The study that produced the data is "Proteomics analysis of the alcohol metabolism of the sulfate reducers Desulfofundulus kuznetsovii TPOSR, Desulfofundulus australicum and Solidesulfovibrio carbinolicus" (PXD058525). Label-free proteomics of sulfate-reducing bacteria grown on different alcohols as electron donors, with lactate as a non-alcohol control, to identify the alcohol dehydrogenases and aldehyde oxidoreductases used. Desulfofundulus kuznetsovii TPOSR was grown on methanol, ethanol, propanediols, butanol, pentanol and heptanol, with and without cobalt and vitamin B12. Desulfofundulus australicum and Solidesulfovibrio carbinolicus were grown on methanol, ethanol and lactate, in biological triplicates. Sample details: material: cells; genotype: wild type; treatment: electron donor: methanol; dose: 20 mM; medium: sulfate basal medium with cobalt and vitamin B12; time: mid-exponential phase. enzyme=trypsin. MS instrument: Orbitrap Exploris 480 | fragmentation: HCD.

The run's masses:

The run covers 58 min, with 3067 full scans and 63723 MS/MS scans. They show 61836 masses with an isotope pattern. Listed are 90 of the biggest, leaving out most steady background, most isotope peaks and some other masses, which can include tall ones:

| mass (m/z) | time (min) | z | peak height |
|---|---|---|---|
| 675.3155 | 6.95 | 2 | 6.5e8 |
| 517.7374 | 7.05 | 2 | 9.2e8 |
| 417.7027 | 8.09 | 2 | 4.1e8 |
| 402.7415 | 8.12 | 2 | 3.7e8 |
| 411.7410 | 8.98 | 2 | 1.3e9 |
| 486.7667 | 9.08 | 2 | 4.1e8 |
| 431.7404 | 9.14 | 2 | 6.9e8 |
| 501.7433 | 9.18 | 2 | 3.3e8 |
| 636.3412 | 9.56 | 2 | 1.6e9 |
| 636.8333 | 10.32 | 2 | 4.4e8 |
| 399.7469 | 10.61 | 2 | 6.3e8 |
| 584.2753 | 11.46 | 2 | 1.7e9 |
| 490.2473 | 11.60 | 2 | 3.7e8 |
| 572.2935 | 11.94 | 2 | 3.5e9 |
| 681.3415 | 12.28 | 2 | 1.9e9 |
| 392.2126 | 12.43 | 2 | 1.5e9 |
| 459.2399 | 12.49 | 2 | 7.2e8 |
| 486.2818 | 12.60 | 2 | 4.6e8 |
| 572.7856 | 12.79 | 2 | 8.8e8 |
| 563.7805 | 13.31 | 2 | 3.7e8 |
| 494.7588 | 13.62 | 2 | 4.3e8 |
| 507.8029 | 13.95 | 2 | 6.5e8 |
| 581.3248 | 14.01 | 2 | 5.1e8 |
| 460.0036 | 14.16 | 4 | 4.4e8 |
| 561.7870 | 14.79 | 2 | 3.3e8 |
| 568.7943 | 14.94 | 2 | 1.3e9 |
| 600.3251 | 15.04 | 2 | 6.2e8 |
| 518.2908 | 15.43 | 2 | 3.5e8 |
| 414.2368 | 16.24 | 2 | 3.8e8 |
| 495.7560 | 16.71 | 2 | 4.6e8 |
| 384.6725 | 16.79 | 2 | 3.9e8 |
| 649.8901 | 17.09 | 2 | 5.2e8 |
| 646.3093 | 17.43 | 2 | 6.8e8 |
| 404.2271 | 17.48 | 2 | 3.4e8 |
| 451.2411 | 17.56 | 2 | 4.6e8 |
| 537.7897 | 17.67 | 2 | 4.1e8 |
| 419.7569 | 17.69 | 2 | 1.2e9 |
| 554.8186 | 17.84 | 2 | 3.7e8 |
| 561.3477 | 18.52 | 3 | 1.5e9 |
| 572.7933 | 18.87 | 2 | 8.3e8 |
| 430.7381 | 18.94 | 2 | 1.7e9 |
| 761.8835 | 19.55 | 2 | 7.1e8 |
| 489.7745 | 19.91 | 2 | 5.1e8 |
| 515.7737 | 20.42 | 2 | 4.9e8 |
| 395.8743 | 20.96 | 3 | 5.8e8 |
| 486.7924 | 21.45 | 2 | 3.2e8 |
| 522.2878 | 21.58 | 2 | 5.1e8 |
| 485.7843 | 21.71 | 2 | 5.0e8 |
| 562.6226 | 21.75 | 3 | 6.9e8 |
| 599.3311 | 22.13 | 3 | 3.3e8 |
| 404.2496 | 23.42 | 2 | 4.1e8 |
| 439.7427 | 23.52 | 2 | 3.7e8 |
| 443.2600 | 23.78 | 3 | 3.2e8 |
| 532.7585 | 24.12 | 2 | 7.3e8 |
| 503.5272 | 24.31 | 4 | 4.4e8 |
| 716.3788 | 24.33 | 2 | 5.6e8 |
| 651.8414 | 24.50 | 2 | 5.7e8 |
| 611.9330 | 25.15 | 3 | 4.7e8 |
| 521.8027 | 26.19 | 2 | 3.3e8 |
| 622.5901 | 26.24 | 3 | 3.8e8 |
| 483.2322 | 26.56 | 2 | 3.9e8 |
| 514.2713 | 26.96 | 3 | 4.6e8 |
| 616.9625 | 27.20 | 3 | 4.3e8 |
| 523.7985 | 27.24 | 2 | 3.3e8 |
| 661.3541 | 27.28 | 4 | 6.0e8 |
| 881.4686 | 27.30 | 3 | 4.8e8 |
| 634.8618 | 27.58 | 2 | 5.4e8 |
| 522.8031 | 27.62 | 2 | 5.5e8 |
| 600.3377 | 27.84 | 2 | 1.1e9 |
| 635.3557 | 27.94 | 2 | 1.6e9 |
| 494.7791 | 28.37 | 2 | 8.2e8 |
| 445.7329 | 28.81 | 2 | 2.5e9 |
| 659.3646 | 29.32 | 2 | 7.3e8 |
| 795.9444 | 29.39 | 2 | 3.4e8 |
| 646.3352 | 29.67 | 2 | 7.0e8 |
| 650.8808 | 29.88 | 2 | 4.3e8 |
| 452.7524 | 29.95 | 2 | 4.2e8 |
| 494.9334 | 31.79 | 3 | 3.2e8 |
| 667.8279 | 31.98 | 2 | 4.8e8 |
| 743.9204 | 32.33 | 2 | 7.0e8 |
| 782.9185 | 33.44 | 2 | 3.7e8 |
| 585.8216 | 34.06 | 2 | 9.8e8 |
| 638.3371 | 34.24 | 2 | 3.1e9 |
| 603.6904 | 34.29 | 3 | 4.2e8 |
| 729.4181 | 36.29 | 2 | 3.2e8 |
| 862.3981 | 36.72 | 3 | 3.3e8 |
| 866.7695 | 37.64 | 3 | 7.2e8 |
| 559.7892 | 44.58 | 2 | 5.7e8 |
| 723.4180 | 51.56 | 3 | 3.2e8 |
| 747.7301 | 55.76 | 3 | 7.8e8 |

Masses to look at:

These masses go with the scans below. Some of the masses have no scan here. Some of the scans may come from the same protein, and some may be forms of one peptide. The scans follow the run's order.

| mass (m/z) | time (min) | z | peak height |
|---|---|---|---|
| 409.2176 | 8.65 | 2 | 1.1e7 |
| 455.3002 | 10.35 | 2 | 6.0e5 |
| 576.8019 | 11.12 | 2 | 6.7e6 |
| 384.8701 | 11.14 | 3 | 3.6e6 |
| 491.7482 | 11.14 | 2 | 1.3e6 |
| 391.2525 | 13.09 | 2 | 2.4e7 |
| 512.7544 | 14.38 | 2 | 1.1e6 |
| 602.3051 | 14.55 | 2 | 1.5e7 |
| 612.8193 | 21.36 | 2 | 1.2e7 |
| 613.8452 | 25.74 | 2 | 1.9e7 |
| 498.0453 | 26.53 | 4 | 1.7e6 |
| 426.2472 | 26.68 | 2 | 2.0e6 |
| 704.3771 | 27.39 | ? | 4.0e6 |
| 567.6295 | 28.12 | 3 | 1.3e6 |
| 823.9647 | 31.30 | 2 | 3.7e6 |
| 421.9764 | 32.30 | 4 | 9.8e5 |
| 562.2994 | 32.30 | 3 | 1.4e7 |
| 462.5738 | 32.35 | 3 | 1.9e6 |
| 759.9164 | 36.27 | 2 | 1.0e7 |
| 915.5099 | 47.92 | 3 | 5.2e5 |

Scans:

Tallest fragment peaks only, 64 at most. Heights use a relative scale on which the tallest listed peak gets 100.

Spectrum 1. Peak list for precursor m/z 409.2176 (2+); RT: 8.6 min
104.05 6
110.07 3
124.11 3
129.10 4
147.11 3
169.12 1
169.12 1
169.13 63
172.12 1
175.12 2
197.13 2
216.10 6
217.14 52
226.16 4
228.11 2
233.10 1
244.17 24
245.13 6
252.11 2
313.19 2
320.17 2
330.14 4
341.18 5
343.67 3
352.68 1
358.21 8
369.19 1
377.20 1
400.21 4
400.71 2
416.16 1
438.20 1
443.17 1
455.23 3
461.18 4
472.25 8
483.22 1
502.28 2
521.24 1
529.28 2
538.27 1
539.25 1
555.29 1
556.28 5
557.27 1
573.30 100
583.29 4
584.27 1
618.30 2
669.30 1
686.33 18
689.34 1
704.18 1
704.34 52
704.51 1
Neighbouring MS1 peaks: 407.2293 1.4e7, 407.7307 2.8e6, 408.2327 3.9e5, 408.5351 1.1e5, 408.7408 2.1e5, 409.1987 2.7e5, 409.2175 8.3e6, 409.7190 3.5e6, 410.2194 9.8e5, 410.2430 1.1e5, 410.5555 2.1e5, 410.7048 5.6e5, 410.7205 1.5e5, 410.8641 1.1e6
Best match: LMTNNPK (0.99)
Fragment ions:
* 104.05 = imm. M
* 129.10 = y1-H2O
* 147.11 = y1
* 216.10 = TN internal
* 217.14 = a2
* 226.16 = y2-H2O
* 233.10 = MT internal
* 244.17 = y2
* 245.13 = b2
* 330.14 = TNN internal
* 341.18 = y3-NH3
* 343.67 = y6-H2O^2
* 352.68 = y6^2
* 358.21 = y3
* 400.21 = precursor-H2O^2
* 400.71 = precursor-NH3^2
* 455.23 = y4-NH3
* 461.18 = MTNN internal
* 472.25 = y4
* 555.29 = y5-H2O
* 556.28 = y5-NH3
* 573.30 = y5
* 686.33 = y6-H2O
* 704.34 = y6

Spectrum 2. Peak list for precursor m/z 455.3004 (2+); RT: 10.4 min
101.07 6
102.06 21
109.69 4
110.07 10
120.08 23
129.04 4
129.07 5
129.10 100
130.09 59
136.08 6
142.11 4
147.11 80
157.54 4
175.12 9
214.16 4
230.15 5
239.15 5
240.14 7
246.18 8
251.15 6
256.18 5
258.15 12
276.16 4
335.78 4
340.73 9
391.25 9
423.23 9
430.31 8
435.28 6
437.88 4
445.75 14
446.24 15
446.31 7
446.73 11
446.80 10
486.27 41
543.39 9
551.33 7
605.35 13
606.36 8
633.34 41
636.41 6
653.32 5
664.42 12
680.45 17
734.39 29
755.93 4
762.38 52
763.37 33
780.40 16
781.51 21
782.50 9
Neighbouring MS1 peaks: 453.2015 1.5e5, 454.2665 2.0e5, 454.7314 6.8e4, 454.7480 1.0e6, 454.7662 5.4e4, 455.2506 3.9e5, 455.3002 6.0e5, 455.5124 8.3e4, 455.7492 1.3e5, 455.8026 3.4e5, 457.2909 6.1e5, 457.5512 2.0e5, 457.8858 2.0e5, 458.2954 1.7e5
Best match: KTHIALVK (0.99)
Fragment ions:
* 110.07 = imm. H
* 129.10 = y1-H2O
* 130.09 = y1-NH3
* 147.11 = y1
* 230.15 = b2
* 246.18 = y2
* 340.73 = y6^2
* 391.25 = y7^2
* 430.31 = y4
* 435.28 = HIAL internal
* 543.39 = y5
* 551.33 = b5
* 664.42 = b6
* 680.45 = y6

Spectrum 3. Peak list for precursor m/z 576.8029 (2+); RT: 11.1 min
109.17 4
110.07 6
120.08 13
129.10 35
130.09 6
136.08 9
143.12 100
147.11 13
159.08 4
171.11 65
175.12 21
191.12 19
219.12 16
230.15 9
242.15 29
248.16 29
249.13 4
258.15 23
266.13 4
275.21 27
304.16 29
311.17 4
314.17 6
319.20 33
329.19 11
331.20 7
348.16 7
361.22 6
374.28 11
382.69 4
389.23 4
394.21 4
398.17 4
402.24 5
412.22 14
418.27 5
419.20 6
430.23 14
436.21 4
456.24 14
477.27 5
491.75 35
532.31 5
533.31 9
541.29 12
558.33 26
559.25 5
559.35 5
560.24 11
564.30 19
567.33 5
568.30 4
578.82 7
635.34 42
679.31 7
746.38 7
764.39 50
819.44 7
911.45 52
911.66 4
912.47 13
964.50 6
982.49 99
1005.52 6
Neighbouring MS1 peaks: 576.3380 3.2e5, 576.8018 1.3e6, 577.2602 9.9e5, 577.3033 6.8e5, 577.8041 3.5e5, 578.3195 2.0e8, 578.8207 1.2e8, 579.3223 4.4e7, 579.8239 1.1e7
Best match: AVAFEASSDKK (0.99)
Fragment ions:
* 120.08 = imm. F
* 129.10 = y1-H2O
* 130.09 = y1-NH3
* 143.12 = a2
* 147.11 = y1
* 159.08 = AS internal
* 171.11 = b2
* 191.12 = AF-CO internal
* 219.12 = AF internal
* 242.15 = b3
* 275.21 = y2
* 348.16 = AFE internal
* 361.22 = a4
* 382.69 = y7^2
* 389.23 = b4
* 456.24 = y8^2
* 477.27 = y4
* 491.75 = y9^2
* 541.29 = y10^2
* 564.30 = y5
* 635.34 = y6
* 746.38 = y7-H2O
* 764.39 = y7
* 911.45 = y8
* 964.50 = y9-H2O
* 982.49 = y9

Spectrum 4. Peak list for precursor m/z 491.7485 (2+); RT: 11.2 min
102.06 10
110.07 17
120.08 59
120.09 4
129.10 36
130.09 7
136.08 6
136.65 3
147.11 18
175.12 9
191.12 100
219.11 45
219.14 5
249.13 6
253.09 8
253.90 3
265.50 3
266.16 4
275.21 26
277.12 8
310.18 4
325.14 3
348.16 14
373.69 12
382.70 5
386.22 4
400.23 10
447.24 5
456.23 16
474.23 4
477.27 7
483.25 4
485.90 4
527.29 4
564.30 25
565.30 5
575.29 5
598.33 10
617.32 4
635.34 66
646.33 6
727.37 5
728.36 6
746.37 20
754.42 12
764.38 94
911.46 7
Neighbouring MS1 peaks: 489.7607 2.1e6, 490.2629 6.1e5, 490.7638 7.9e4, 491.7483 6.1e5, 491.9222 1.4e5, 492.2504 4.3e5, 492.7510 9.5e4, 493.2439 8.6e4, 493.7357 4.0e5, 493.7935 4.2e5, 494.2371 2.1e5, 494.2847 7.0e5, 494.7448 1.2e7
Relative to scan 3, this peptide measures about 170.11 Da lighter. The two peak together, so the shorter may have broken off the longer in the ion source. The peaks in common include that scan's y2, y4, y5, y6, y7, y7^2, y8 and y8^2. Moved by the same mass: scan 3's b4 to 219.11 (b2 here).
Best match: AFEASSDKK (0.99)
Fragment ions:
* 102.06 = imm. E
* 120.08 = imm. F
* 129.10 = y1-H2O
* 130.09 = y1-NH3
* 147.11 = y1
* 191.12 = a2
* 219.11 = b2
* 249.13 = FE-CO internal
* 275.21 = y2
* 277.12 = FE internal
* 348.16 = b3
* 373.69 = y7-H2O^2
* 382.70 = y7^2
* 456.23 = y8^2
* 477.27 = y4
* 564.30 = y5
* 617.32 = y6-H2O
* 635.34 = y6
* 746.37 = y7-H2O
* 764.38 = y7
* 911.46 = y8

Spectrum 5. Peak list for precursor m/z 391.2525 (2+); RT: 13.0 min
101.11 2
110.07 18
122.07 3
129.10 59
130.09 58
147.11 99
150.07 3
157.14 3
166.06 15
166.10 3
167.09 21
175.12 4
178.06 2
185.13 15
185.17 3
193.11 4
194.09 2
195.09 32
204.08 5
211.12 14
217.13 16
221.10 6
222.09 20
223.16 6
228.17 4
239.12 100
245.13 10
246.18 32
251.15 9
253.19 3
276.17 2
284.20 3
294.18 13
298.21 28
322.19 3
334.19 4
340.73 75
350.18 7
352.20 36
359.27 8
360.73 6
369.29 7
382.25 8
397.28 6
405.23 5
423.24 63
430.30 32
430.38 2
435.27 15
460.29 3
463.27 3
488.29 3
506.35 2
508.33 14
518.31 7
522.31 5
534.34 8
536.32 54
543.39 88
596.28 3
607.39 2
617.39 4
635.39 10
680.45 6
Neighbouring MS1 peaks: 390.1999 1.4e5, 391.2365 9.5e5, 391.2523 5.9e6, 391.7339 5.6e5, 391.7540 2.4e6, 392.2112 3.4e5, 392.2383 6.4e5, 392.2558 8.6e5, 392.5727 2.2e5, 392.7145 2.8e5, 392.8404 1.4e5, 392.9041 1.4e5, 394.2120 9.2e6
Relative to scan 2, the neutral mass is about 128.10 Da lighter. Recurring here: that scan's y1, y2, y4, y5, y6 and y6^2. Moved by the same mass: that scan's b5 to 423.24 (b4 here), b6 to 536.32 (b5 here).
Best match: THIALVK (0.99)
Fragment ions:
* 101.11 = imm. K
* 110.07 = imm. H
* 129.10 = y1-H2O
* 130.09 = y1-NH3
* 147.11 = y1
* 157.14 = IA-CO internal
* 185.13 = IA internal
* 211.12 = a2
* 221.10 = b2-H2O
* 223.16 = HI-CO internal
* 228.17 = y2-H2O
* 239.12 = b2
* 246.18 = y2
* 251.15 = HI internal
* 284.20 = ALV internal
* 298.21 = IAL internal
* 322.19 = HIA internal
* 334.19 = b3-H2O
* 340.73 = y6^2
* 352.20 = b3
* 359.27 = y3
* 382.25 = precursor-H2O^2
* 397.28 = IALV internal
* 405.23 = b4-H2O
* 423.24 = b4
* 430.30 = y4
* 435.27 = HIAL internal
* 508.33 = a5
* 518.31 = b5-H2O
* 536.32 = b5
* 543.39 = y5
* 617.39 = b6-H2O
* 635.39 = b6
* 680.45 = y6

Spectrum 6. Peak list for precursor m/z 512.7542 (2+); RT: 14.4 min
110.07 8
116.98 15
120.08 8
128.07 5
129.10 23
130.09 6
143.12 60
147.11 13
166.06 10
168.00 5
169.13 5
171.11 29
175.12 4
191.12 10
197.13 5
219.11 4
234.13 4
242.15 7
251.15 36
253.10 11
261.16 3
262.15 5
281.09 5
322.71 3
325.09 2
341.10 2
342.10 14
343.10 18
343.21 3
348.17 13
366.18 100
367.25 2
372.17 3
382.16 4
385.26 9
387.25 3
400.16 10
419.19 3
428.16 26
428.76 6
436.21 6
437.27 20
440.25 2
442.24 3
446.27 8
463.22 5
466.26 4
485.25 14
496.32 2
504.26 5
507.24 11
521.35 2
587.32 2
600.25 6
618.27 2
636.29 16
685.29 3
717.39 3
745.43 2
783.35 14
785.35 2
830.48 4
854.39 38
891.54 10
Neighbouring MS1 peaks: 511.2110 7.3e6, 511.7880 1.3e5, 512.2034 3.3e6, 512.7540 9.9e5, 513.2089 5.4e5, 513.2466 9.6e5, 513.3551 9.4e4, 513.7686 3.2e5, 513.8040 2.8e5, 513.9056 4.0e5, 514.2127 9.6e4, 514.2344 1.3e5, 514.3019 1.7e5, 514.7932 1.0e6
Compared with scan 3, this peptide measures about 128.10 Da lighter. Recurring here: scan 3's b2, b3 and y1. Moved by the same mass: that scan's y5 to 436.21 (y4 here), y6 to 507.24 (y5 here), y7 to 636.29 (y6 here), y8 to 783.35 (y7 here), y9 to 854.39 (y8 here).
Best match: AVAFEASSDK (0.99)
Fragment ions:
* 120.08 = imm. F
* 129.10 = y1-H2O
* 130.09 = y1-NH3
* 143.12 = a2
* 147.11 = y1
* 171.11 = b2
* 242.15 = b3
* 419.19 = AFEA internal
* 436.21 = y4
* 507.24 = y5
* 618.27 = y6-H2O
* 636.29 = y6
* 783.35 = y7
* 854.39 = y8

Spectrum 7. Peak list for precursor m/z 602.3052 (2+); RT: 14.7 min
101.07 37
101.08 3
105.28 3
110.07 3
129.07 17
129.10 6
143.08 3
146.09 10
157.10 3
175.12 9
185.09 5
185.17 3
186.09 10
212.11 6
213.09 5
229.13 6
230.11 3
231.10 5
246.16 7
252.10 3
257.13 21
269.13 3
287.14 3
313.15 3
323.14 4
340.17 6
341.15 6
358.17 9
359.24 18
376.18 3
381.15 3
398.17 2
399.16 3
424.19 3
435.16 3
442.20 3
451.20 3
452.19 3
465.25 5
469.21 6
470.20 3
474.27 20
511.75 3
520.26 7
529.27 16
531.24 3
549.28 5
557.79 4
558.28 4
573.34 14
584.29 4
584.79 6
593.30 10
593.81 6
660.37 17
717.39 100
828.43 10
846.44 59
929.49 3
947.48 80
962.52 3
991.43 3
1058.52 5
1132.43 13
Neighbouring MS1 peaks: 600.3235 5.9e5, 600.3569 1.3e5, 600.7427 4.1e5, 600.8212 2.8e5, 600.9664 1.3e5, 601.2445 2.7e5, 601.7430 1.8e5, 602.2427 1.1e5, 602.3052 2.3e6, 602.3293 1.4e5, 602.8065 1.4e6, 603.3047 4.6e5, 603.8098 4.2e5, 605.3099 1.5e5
Best match: AGQTEGSVDLAR (0.99)
Fragment ions:
* 101.07 = a2
* 129.07 = b2
* 175.12 = y1
* 186.09 = GQ internal
* 212.11 = QT-H2O internal
* 213.09 = TE-H2O internal
* 229.13 = a3
* 230.11 = QT internal
* 231.10 = TE internal
* 246.16 = y2
* 257.13 = b3
* 269.13 = GQT-H2O internal
* 287.14 = GQT internal
* 340.17 = b4-H2O
* 341.15 = b4-NH3
* 358.17 = b4
* 359.24 = y3
* 465.25 = y9-H2O^2
* 469.21 = b5-H2O
* 470.20 = b5-NH3
* 474.27 = y4
* 529.27 = y10-H2O^2
* 557.79 = y11-H2O^2
* 558.28 = y11-H2O^2+i
* 573.34 = y5
* 593.30 = precursor-H2O^2
* 660.37 = y6
* 717.39 = y7
* 828.43 = y8-H2O
* 846.44 = y8
* 947.48 = y9
* 1058.52 = y10-NH3

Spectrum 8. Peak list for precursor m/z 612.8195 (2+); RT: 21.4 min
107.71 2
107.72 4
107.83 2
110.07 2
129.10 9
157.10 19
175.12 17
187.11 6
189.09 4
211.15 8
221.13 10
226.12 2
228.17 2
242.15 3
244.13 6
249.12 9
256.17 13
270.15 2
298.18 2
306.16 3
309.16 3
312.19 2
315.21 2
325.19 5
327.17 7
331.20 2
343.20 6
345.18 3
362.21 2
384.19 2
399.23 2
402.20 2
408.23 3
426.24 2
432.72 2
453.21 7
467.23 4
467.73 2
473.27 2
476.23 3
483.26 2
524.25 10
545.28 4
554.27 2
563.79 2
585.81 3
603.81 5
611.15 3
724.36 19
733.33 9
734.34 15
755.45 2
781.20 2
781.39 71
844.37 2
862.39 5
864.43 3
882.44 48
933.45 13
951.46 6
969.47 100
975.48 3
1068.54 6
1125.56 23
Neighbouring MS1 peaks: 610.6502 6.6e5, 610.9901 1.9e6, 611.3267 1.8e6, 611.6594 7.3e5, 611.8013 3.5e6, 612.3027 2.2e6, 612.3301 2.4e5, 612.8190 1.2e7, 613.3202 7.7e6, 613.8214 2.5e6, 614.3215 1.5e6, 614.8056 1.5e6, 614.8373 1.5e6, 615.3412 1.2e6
Best match: VGVSTGISAYDR (0.99)
Fragment ions:
* 129.10 = a2
* 157.10 = b2
* 175.12 = y1
* 187.11 = VS internal
* 189.09 = ST internal
* 226.12 = GVS-H2O internal
* 228.17 = a3
* 244.13 = GVS internal
* 256.17 = b3
* 315.21 = a4
* 325.19 = b4-H2O
* 343.20 = b4
* 345.18 = GVST internal
* 426.24 = b5-H2O
* 432.72 = y8-H2O^2
* 453.21 = y3
* 476.23 = y9-H2O^2
* 483.26 = b6-H2O
* 524.25 = y4
* 554.27 = y11-H2O^2
* 603.81 = precursor-H2O^2
* 724.36 = y6
* 781.39 = y7
* 864.43 = y8-H2O
* 882.44 = y8
* 951.46 = y9-H2O
* 969.47 = y9
* 1068.54 = y10
* 1125.56 = y11

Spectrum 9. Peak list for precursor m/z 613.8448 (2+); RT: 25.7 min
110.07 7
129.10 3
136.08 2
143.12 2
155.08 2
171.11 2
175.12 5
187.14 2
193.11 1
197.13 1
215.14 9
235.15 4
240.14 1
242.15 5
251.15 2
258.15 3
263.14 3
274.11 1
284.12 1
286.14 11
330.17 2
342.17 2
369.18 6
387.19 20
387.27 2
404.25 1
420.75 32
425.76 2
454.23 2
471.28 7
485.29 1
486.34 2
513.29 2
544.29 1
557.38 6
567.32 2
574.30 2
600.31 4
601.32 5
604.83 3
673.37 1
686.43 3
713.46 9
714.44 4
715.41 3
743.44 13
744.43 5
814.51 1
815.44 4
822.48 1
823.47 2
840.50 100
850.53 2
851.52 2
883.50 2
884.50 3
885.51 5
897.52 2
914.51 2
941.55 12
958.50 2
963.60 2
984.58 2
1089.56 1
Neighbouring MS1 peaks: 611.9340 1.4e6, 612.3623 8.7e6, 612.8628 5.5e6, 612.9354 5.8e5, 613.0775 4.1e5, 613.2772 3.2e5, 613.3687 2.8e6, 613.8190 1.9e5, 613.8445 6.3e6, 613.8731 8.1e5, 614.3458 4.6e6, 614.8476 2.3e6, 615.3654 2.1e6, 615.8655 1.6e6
Best match: GDITPGEAVLVR (0.99)
Fragment ions:
* 143.12 = AV-CO internal
* 155.08 = PG internal
* 171.11 = AV internal
* 175.12 = y1
* 187.14 = IT-CO internal
* 197.13 = IT-H2O internal
* 215.14 = IT internal
* 258.15 = a3
* 284.12 = PGE internal
* 286.14 = b3
* 330.17 = DIT internal
* 369.18 = b4-H2O
* 387.19 = b4
* 387.27 = y3
* 420.75 = y8^2
* 454.23 = PGEAV internal
* 471.28 = y9^2
* 486.34 = y4
* 557.38 = y5
* 686.43 = y6
* 743.44 = y7
* 822.48 = y8-H2O
* 823.47 = y8-NH3
* 840.50 = y8
* 941.55 = y9

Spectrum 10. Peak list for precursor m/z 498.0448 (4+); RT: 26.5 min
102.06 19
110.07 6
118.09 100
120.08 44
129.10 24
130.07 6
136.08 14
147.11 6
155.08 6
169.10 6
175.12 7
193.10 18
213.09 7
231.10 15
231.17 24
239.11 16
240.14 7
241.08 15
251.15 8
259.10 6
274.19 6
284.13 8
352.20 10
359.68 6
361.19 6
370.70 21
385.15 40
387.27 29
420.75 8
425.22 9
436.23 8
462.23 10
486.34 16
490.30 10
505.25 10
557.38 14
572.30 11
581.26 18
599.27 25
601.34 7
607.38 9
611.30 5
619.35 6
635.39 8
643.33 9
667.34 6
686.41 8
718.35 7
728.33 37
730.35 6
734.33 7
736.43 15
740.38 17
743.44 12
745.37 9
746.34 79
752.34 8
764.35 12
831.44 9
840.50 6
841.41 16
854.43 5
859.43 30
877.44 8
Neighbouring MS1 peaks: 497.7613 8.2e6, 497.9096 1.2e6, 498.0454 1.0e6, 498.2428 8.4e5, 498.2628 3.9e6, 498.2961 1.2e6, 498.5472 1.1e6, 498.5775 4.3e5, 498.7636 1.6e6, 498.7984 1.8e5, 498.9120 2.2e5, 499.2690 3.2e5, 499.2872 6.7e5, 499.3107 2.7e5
Relative to scan 9, this peptide measures about 762.48 Da heavier. The peaks in common include scan 9's y1, y3, y4, y5, y6, y7, y8 and y8^2.
Best match: THIALVKGDITPGEAVLVR (0.99)
Fragment ions:
* 102.06 = imm. E
* 110.07 = imm. H
* 175.12 = y1
* 239.11 = b2
* 274.19 = y2
* 352.20 = b3
* 387.27 = y3
* 420.75 = y8^2
* 486.34 = y4
* 557.38 = y5
* 635.39 = b6
* 686.41 = y6
* 743.44 = y7
* 840.50 = y8
Likely co-fragmented peptide: HLAGGSDGGPAFFMK (3+), giving y1 147.11, b2 251.15, y3 425.22, b5 436.23, y4 572.30, y5 643.33, y6 740.38, b9 752.34, y8 854.43

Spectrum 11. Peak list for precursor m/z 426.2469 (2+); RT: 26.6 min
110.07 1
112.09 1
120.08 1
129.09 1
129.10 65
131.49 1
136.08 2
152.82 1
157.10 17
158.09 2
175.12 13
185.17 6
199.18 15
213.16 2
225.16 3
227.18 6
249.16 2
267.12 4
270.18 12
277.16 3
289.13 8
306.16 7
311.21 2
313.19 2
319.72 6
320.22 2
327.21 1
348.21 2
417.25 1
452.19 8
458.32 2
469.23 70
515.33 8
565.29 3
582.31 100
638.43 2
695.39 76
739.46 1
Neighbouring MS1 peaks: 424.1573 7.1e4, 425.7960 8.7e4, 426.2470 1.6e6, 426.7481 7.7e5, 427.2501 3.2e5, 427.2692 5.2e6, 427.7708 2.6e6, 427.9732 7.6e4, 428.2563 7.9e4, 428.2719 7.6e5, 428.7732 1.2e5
Best match: GVILYMR (0.90); GVLLYMR (0.05)
Fragment ions (first sequence):
* 112.09 = imm. R-NH3
* 129.10 = a2
* 136.08 = imm. Y
* 157.10 = b2
* 158.09 = y1-NH3
* 175.12 = y1
* 185.17 = VI-CO internal
* 199.18 = IL-CO internal
* 213.16 = VI internal
* 227.18 = IL internal
* 249.16 = LY-CO internal
* 270.18 = b3
* 277.16 = LY internal
* 289.13 = y2-NH3
* 306.16 = y2
* 452.19 = y3-NH3
* 469.23 = y3
* 565.29 = y4-NH3
* 582.31 = y4
* 695.39 = y5

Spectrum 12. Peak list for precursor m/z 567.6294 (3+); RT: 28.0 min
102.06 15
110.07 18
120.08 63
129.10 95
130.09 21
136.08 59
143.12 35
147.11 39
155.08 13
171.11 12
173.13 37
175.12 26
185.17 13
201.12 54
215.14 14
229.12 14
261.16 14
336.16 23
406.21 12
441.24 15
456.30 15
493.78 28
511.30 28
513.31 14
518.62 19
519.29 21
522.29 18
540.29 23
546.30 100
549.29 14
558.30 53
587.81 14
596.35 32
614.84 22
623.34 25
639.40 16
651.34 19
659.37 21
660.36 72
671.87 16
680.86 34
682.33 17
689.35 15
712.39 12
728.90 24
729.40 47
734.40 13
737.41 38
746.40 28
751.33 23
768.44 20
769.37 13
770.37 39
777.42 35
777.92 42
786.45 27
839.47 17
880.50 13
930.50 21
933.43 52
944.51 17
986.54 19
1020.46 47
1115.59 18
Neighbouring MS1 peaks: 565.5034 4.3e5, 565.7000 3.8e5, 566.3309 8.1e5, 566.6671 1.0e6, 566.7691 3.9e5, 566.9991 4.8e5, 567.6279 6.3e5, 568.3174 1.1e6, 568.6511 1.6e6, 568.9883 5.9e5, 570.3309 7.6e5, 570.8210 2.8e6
Best match: M[+15.9949]PDLIEFAEKHNLK (0.99)
Fragment ions:
* 102.06 = imm. E
* 110.07 = imm. H
* 120.08 = imm. F
* 129.10 = y1-H2O
* 130.09 = y1-NH3
* 147.11 = y1
* 493.78 = y8^2
* 511.30 = y4
* 518.62 = y13^3
* 546.30 = precursor-CH4SO^3
* 549.29 = y9-H2O^2
* 558.30 = y9^2
* 614.84 = y10^2
* 639.40 = y5
* 651.34 = b6-CH4SO
* 728.90 = y12^2
* 768.44 = y6
* 769.37 = b13-NH3^2
* 777.42 = y13^2
* 777.92 = y13^2+i
* 839.47 = y7
* 933.43 = b8
* 986.54 = y8
* 1115.59 = y9

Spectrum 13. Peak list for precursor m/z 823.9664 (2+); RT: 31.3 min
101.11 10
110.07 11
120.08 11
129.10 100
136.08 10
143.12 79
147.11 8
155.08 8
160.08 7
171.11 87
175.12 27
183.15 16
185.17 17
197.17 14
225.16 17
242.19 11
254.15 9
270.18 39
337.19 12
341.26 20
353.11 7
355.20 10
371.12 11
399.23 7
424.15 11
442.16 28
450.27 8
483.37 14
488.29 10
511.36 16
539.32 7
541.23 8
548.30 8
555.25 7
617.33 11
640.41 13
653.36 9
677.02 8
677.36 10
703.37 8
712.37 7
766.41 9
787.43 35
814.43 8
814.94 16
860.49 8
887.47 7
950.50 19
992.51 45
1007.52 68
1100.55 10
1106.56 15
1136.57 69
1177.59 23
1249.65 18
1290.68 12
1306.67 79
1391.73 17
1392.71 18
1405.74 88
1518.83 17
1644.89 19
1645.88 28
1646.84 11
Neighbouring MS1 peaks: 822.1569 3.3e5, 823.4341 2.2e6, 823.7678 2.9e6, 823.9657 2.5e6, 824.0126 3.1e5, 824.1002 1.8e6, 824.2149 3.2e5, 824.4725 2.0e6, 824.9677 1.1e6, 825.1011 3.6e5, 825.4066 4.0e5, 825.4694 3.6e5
Best match: KIVGLEGYGLEVVDR (0.99)
Fragment ions:
* 101.11 = a1
* 136.08 = imm. Y
* 143.12 = GL-CO internal
* 171.11 = GL internal
* 175.12 = y1
* 225.16 = b2-NH3
* 242.19 = b2
* 270.18 = IVG internal
* 341.26 = b3
* 399.23 = VGLE internal
* 483.37 = a5
* 488.29 = y4
* 511.36 = b5
* 617.33 = y5
* 640.41 = b6
* 703.37 = y13^2
* 787.43 = y7
* 860.49 = b8
* 950.50 = y8
* 1007.52 = y9
* 1136.57 = y10
* 1249.65 = y11
* 1306.67 = y12
* 1405.74 = y13
* 1518.83 = y14

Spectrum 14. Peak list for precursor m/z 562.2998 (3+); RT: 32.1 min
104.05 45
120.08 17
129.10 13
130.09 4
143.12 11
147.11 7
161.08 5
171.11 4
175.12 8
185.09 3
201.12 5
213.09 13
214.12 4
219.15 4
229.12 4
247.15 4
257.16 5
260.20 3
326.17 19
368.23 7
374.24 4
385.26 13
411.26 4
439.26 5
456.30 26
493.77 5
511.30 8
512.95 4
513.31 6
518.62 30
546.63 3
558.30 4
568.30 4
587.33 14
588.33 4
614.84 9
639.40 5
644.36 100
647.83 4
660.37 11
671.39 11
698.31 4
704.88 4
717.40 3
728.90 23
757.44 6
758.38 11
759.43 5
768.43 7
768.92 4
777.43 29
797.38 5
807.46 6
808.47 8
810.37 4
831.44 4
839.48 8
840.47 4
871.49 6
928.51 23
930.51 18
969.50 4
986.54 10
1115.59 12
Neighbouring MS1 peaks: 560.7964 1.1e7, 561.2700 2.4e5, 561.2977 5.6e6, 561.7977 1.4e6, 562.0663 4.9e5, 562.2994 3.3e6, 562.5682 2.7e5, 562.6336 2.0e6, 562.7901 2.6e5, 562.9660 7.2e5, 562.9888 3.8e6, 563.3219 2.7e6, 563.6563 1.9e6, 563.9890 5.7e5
Relative to scan 12, the neutral mass is about 15.99 Da lighter. Shared peaks include scan 12's y8, y8^2, y9, y9^2, y10^2, y12^2, y13^2 and y13^3.
Best match: MPDLIEFAEKHNLK (0.99)
Fragment ions:
* 104.05 = imm. M
* 120.08 = imm. F
* 129.10 = y1-H2O
* 130.09 = y1-NH3
* 147.11 = y1
* 260.20 = y2
* 326.17 = PDL internal
* 374.24 = y3
* 493.77 = y8^2
* 511.30 = y4
* 518.62 = y13^3
* 558.30 = y9^2
* 568.30 = PDLIE internal
* 614.84 = y10^2
* 639.40 = y5
* 671.39 = y11^2
* 728.90 = y12^2
* 768.43 = y6
* 777.43 = y13^2
* 839.48 = y7
* 969.50 = y8-NH3
* 986.54 = y8
* 1115.59 = y9
Likely co-fragmented peptide: GKDIVFVGGGIGMAPLR (3+), giving y1 175.12, y4 456.30, b5 513.31, y5 587.33, y6 644.36, b6 660.37, y7 757.44, y9 871.49, y10 928.51, b10 930.51

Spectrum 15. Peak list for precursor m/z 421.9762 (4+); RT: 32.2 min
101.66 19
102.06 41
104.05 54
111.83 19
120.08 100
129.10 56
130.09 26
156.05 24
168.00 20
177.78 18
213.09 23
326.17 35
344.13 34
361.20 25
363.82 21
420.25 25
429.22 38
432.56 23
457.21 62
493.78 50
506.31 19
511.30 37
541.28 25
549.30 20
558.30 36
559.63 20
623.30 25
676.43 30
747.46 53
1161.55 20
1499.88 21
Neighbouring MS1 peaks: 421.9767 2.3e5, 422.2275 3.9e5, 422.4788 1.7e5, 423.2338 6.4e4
Same neutral mass as scan 14, in a different charge state and at about the same time. Recurring here: that scan's y4, y8^2 and y9^2.
Best match: MPDLIEFAEKHNLK (0.90)
Fragment ions:
* 102.06 = imm. E
* 104.05 = imm. M
* 120.08 = imm. F
* 129.10 = y1-H2O
* 130.09 = y1-NH3
* 213.09 = PD internal
* 326.17 = PDL internal
* 344.13 = b3
* 420.25 = y7^2
* 429.22 = a4
* 457.21 = b4
* 493.78 = y8^2
* 511.30 = y4
* 549.30 = y9-H2O^2
* 558.30 = y9^2

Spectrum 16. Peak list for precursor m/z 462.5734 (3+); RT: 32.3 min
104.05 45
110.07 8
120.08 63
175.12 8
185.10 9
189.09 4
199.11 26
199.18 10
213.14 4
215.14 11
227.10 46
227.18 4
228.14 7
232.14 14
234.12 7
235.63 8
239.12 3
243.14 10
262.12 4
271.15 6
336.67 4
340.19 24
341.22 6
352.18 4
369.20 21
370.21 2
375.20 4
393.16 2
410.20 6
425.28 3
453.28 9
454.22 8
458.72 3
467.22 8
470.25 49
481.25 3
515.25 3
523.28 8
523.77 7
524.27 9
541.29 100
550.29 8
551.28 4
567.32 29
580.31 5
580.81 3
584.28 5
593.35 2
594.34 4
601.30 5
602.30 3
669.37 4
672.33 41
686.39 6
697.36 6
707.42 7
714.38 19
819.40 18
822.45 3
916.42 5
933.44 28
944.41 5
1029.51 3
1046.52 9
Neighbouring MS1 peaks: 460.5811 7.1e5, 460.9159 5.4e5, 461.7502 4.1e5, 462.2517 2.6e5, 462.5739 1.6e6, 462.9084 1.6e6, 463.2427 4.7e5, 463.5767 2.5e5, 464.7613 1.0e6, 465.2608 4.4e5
Best match: PEIINFMATHGR (0.99)
Fragment ions:
* 104.05 = imm. M
* 110.07 = imm. H
* 120.08 = imm. F
* 175.12 = y1
* 185.10 = y3^2
* 199.11 = a2
* 199.18 = II-CO internal
* 215.14 = EI-CO internal
* 227.10 = b2
* 227.18 = II internal
* 228.14 = IN internal
* 232.14 = y2
* 234.12 = NF-CO internal
* 235.63 = y4^2
* 239.12 = TH internal
* 243.14 = EI internal
* 262.12 = NF internal
* 271.15 = y5^2
* 336.67 = y6^2
* 340.19 = b3
* 341.22 = IIN internal
* 352.18 = y3-NH3
* 369.20 = y3
* 375.20 = INF internal
* 393.16 = NFM internal
* 410.20 = y7^2
* 467.22 = y8^2
* 470.25 = y4
* 515.25 = y9-NH3^2
* 523.28 = y5-H2O
* 523.77 = y9^2
* 524.27 = y9^2+i
* 541.29 = y5
* 550.29 = b5-NH3
* 567.32 = b5
* 580.31 = y10^2
* 672.33 = y6
* 686.39 = a6
* 697.36 = b6-NH3
* 714.38 = b6
* 819.40 = y7
* 916.42 = y8-NH3
* 933.44 = y8
* 1029.51 = y9-NH3
* 1046.52 = y9

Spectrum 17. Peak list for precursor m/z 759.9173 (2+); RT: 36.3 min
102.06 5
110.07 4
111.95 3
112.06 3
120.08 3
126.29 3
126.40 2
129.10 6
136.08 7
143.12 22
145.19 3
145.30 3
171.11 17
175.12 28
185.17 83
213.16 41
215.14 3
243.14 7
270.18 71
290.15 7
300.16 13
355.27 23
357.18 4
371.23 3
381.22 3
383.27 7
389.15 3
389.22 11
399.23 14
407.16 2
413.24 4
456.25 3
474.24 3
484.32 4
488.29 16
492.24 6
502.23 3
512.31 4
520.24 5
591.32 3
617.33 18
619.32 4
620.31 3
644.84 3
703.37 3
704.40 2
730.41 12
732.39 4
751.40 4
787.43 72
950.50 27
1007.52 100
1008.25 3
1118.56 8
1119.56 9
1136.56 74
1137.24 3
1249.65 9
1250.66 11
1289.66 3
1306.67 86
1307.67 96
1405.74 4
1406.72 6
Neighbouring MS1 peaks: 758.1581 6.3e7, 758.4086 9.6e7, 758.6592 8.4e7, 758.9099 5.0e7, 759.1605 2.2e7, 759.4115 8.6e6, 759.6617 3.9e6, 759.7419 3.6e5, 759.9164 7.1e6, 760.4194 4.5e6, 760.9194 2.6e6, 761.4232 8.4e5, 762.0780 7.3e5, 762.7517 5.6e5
Compared with scan 13, this peptide measures about 128.10 Da lighter. Shared peaks include scan 13's y7, y8, y9, y10, y11, y12, y13 and y13^2. Shifted by that mass: scan 13's b3 to 213.16 (b2 here), b5 to 383.27 (b4 here), b6 to 512.31 (b5 here), b8 to 732.39 (b7 here).
Best match: IVGLEGYGLEVVDR (0.99)
Fragment ions:
* 102.06 = imm. E
* 136.08 = imm. Y
* 143.12 = GL-CO internal
* 171.11 = GL internal
* 175.12 = y1
* 185.17 = a2
* 213.16 = b2
* 215.14 = LE-CO internal
* 243.14 = LE internal
* 270.18 = b3
* 290.15 = y2
* 300.16 = GLE internal
* 355.27 = a4
* 357.18 = GLEG internal
* 383.27 = b4
* 389.22 = y3
* 399.23 = VGLE internal
* 407.16 = EGYG internal
* 484.32 = a5
* 488.29 = y4
* 512.31 = b5
* 617.33 = y5
* 644.84 = y12-H2O^2
* 703.37 = y13^2
* 704.40 = a7
* 730.41 = y6
* 732.39 = b7
* 751.40 = precursor-NH3^2
* 787.43 = y7
* 950.50 = y8
* 1007.52 = y9
* 1118.56 = y10-H2O
* 1119.56 = y10-H2O+i
* 1136.56 = y10
* 1249.65 = y11
* 1250.66 = y11+i
* 1306.67 = y12
* 1307.67 = y12+i
* 1405.74 = y13

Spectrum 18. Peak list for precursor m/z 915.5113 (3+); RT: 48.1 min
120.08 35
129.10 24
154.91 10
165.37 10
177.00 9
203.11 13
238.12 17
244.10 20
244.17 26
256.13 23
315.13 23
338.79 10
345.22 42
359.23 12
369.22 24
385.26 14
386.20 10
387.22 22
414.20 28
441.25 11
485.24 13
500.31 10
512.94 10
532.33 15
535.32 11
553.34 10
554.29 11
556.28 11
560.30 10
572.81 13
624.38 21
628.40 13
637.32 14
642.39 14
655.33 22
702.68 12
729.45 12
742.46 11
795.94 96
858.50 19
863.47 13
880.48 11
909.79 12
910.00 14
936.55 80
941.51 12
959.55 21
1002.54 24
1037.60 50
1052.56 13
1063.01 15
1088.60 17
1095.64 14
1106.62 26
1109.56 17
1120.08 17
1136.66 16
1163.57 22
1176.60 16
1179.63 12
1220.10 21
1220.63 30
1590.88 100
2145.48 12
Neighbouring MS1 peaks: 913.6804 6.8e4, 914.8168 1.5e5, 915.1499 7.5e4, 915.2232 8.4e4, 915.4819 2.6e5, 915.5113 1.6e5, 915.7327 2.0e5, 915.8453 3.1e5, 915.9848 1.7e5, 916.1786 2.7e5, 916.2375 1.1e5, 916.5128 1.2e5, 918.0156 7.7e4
Best match: ATTILAAVADGAVPEDLVTPGHIFPLR (0.90)
Fragment ions:
* 120.08 = imm. F
* 203.11 = TT internal
* 244.10 = ADG internal
* 256.13 = b3-H2O
* 315.13 = ADGA internal
* 359.23 = a4
* 369.22 = b4-H2O
* 385.26 = y3
* 387.22 = b4
* 500.31 = b5
* 532.33 = y4
* 553.34 = b6-H2O
* 554.29 = PEDLV internal
* 624.38 = b7-H2O
* 642.39 = b7
* 655.33 = PEDLVT internal
* 795.94 = y14^2
* 936.55 = y8
* 1002.54 = y19^2
* 1037.60 = y9
* 1136.66 = y10
* 1179.63 = y23^2
* 1590.88 = y14

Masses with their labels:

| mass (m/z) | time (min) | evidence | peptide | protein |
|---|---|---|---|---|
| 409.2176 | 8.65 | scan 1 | LMTNNPK | ribBA |
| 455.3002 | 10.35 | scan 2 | KTHIALVK | ribBA |
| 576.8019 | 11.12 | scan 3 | AVAFEASSDKK | ribBA |
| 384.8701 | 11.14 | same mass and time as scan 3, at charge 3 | AVAFEASSDKK | ribBA |
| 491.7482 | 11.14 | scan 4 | AFEASSDKK | ribBA |
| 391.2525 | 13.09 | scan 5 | THIALVK | ribBA |
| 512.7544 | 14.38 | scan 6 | AVAFEASSDK | ribBA |
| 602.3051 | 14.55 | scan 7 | AGQTEGSVDLAR | ribBA |
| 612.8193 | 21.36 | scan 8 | VGVSTGISAYDR | ribBA |
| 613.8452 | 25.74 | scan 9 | GDITPGEAVLVR | ribBA |
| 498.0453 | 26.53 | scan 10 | THIALVKGDITPGEAVLVR | ribBA |
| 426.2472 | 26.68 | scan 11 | GVILYMR | ribBA |
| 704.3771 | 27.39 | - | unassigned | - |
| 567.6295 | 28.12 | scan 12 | M[+15.9949]PDLIEFAEKHNLK | ribBA |
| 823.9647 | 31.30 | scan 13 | KIVGLEGYGLEVVDR | ribBA |
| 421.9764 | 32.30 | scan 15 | MPDLIEFAEKHNLK | ribBA |
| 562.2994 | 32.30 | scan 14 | MPDLIEFAEKHNLK | ribBA |
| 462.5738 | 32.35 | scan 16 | PEIINFMATHGR | ribBA |
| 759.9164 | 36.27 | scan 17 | IVGLEGYGLEVVDR | ribBA |
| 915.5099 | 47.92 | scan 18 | ATTILAAVADGAVPEDLVTPGHIFPLR | ribBA |

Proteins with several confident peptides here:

- Scans 1, 2, 3, 4, 5, 6, 7, 8, 9, 10, 11, 12, 13, 14, 15, 16, 17 and 18: 16 peptides of Riboflavin biosynthesis protein RibBA (ribBA, A0A4P6HU99, Solidesulfovibrio carbinolicus). These scans cover residues 42-53, 93-131, 141-152, 175-188, 224-253, 288-294 and 351-372 of its 409 residues.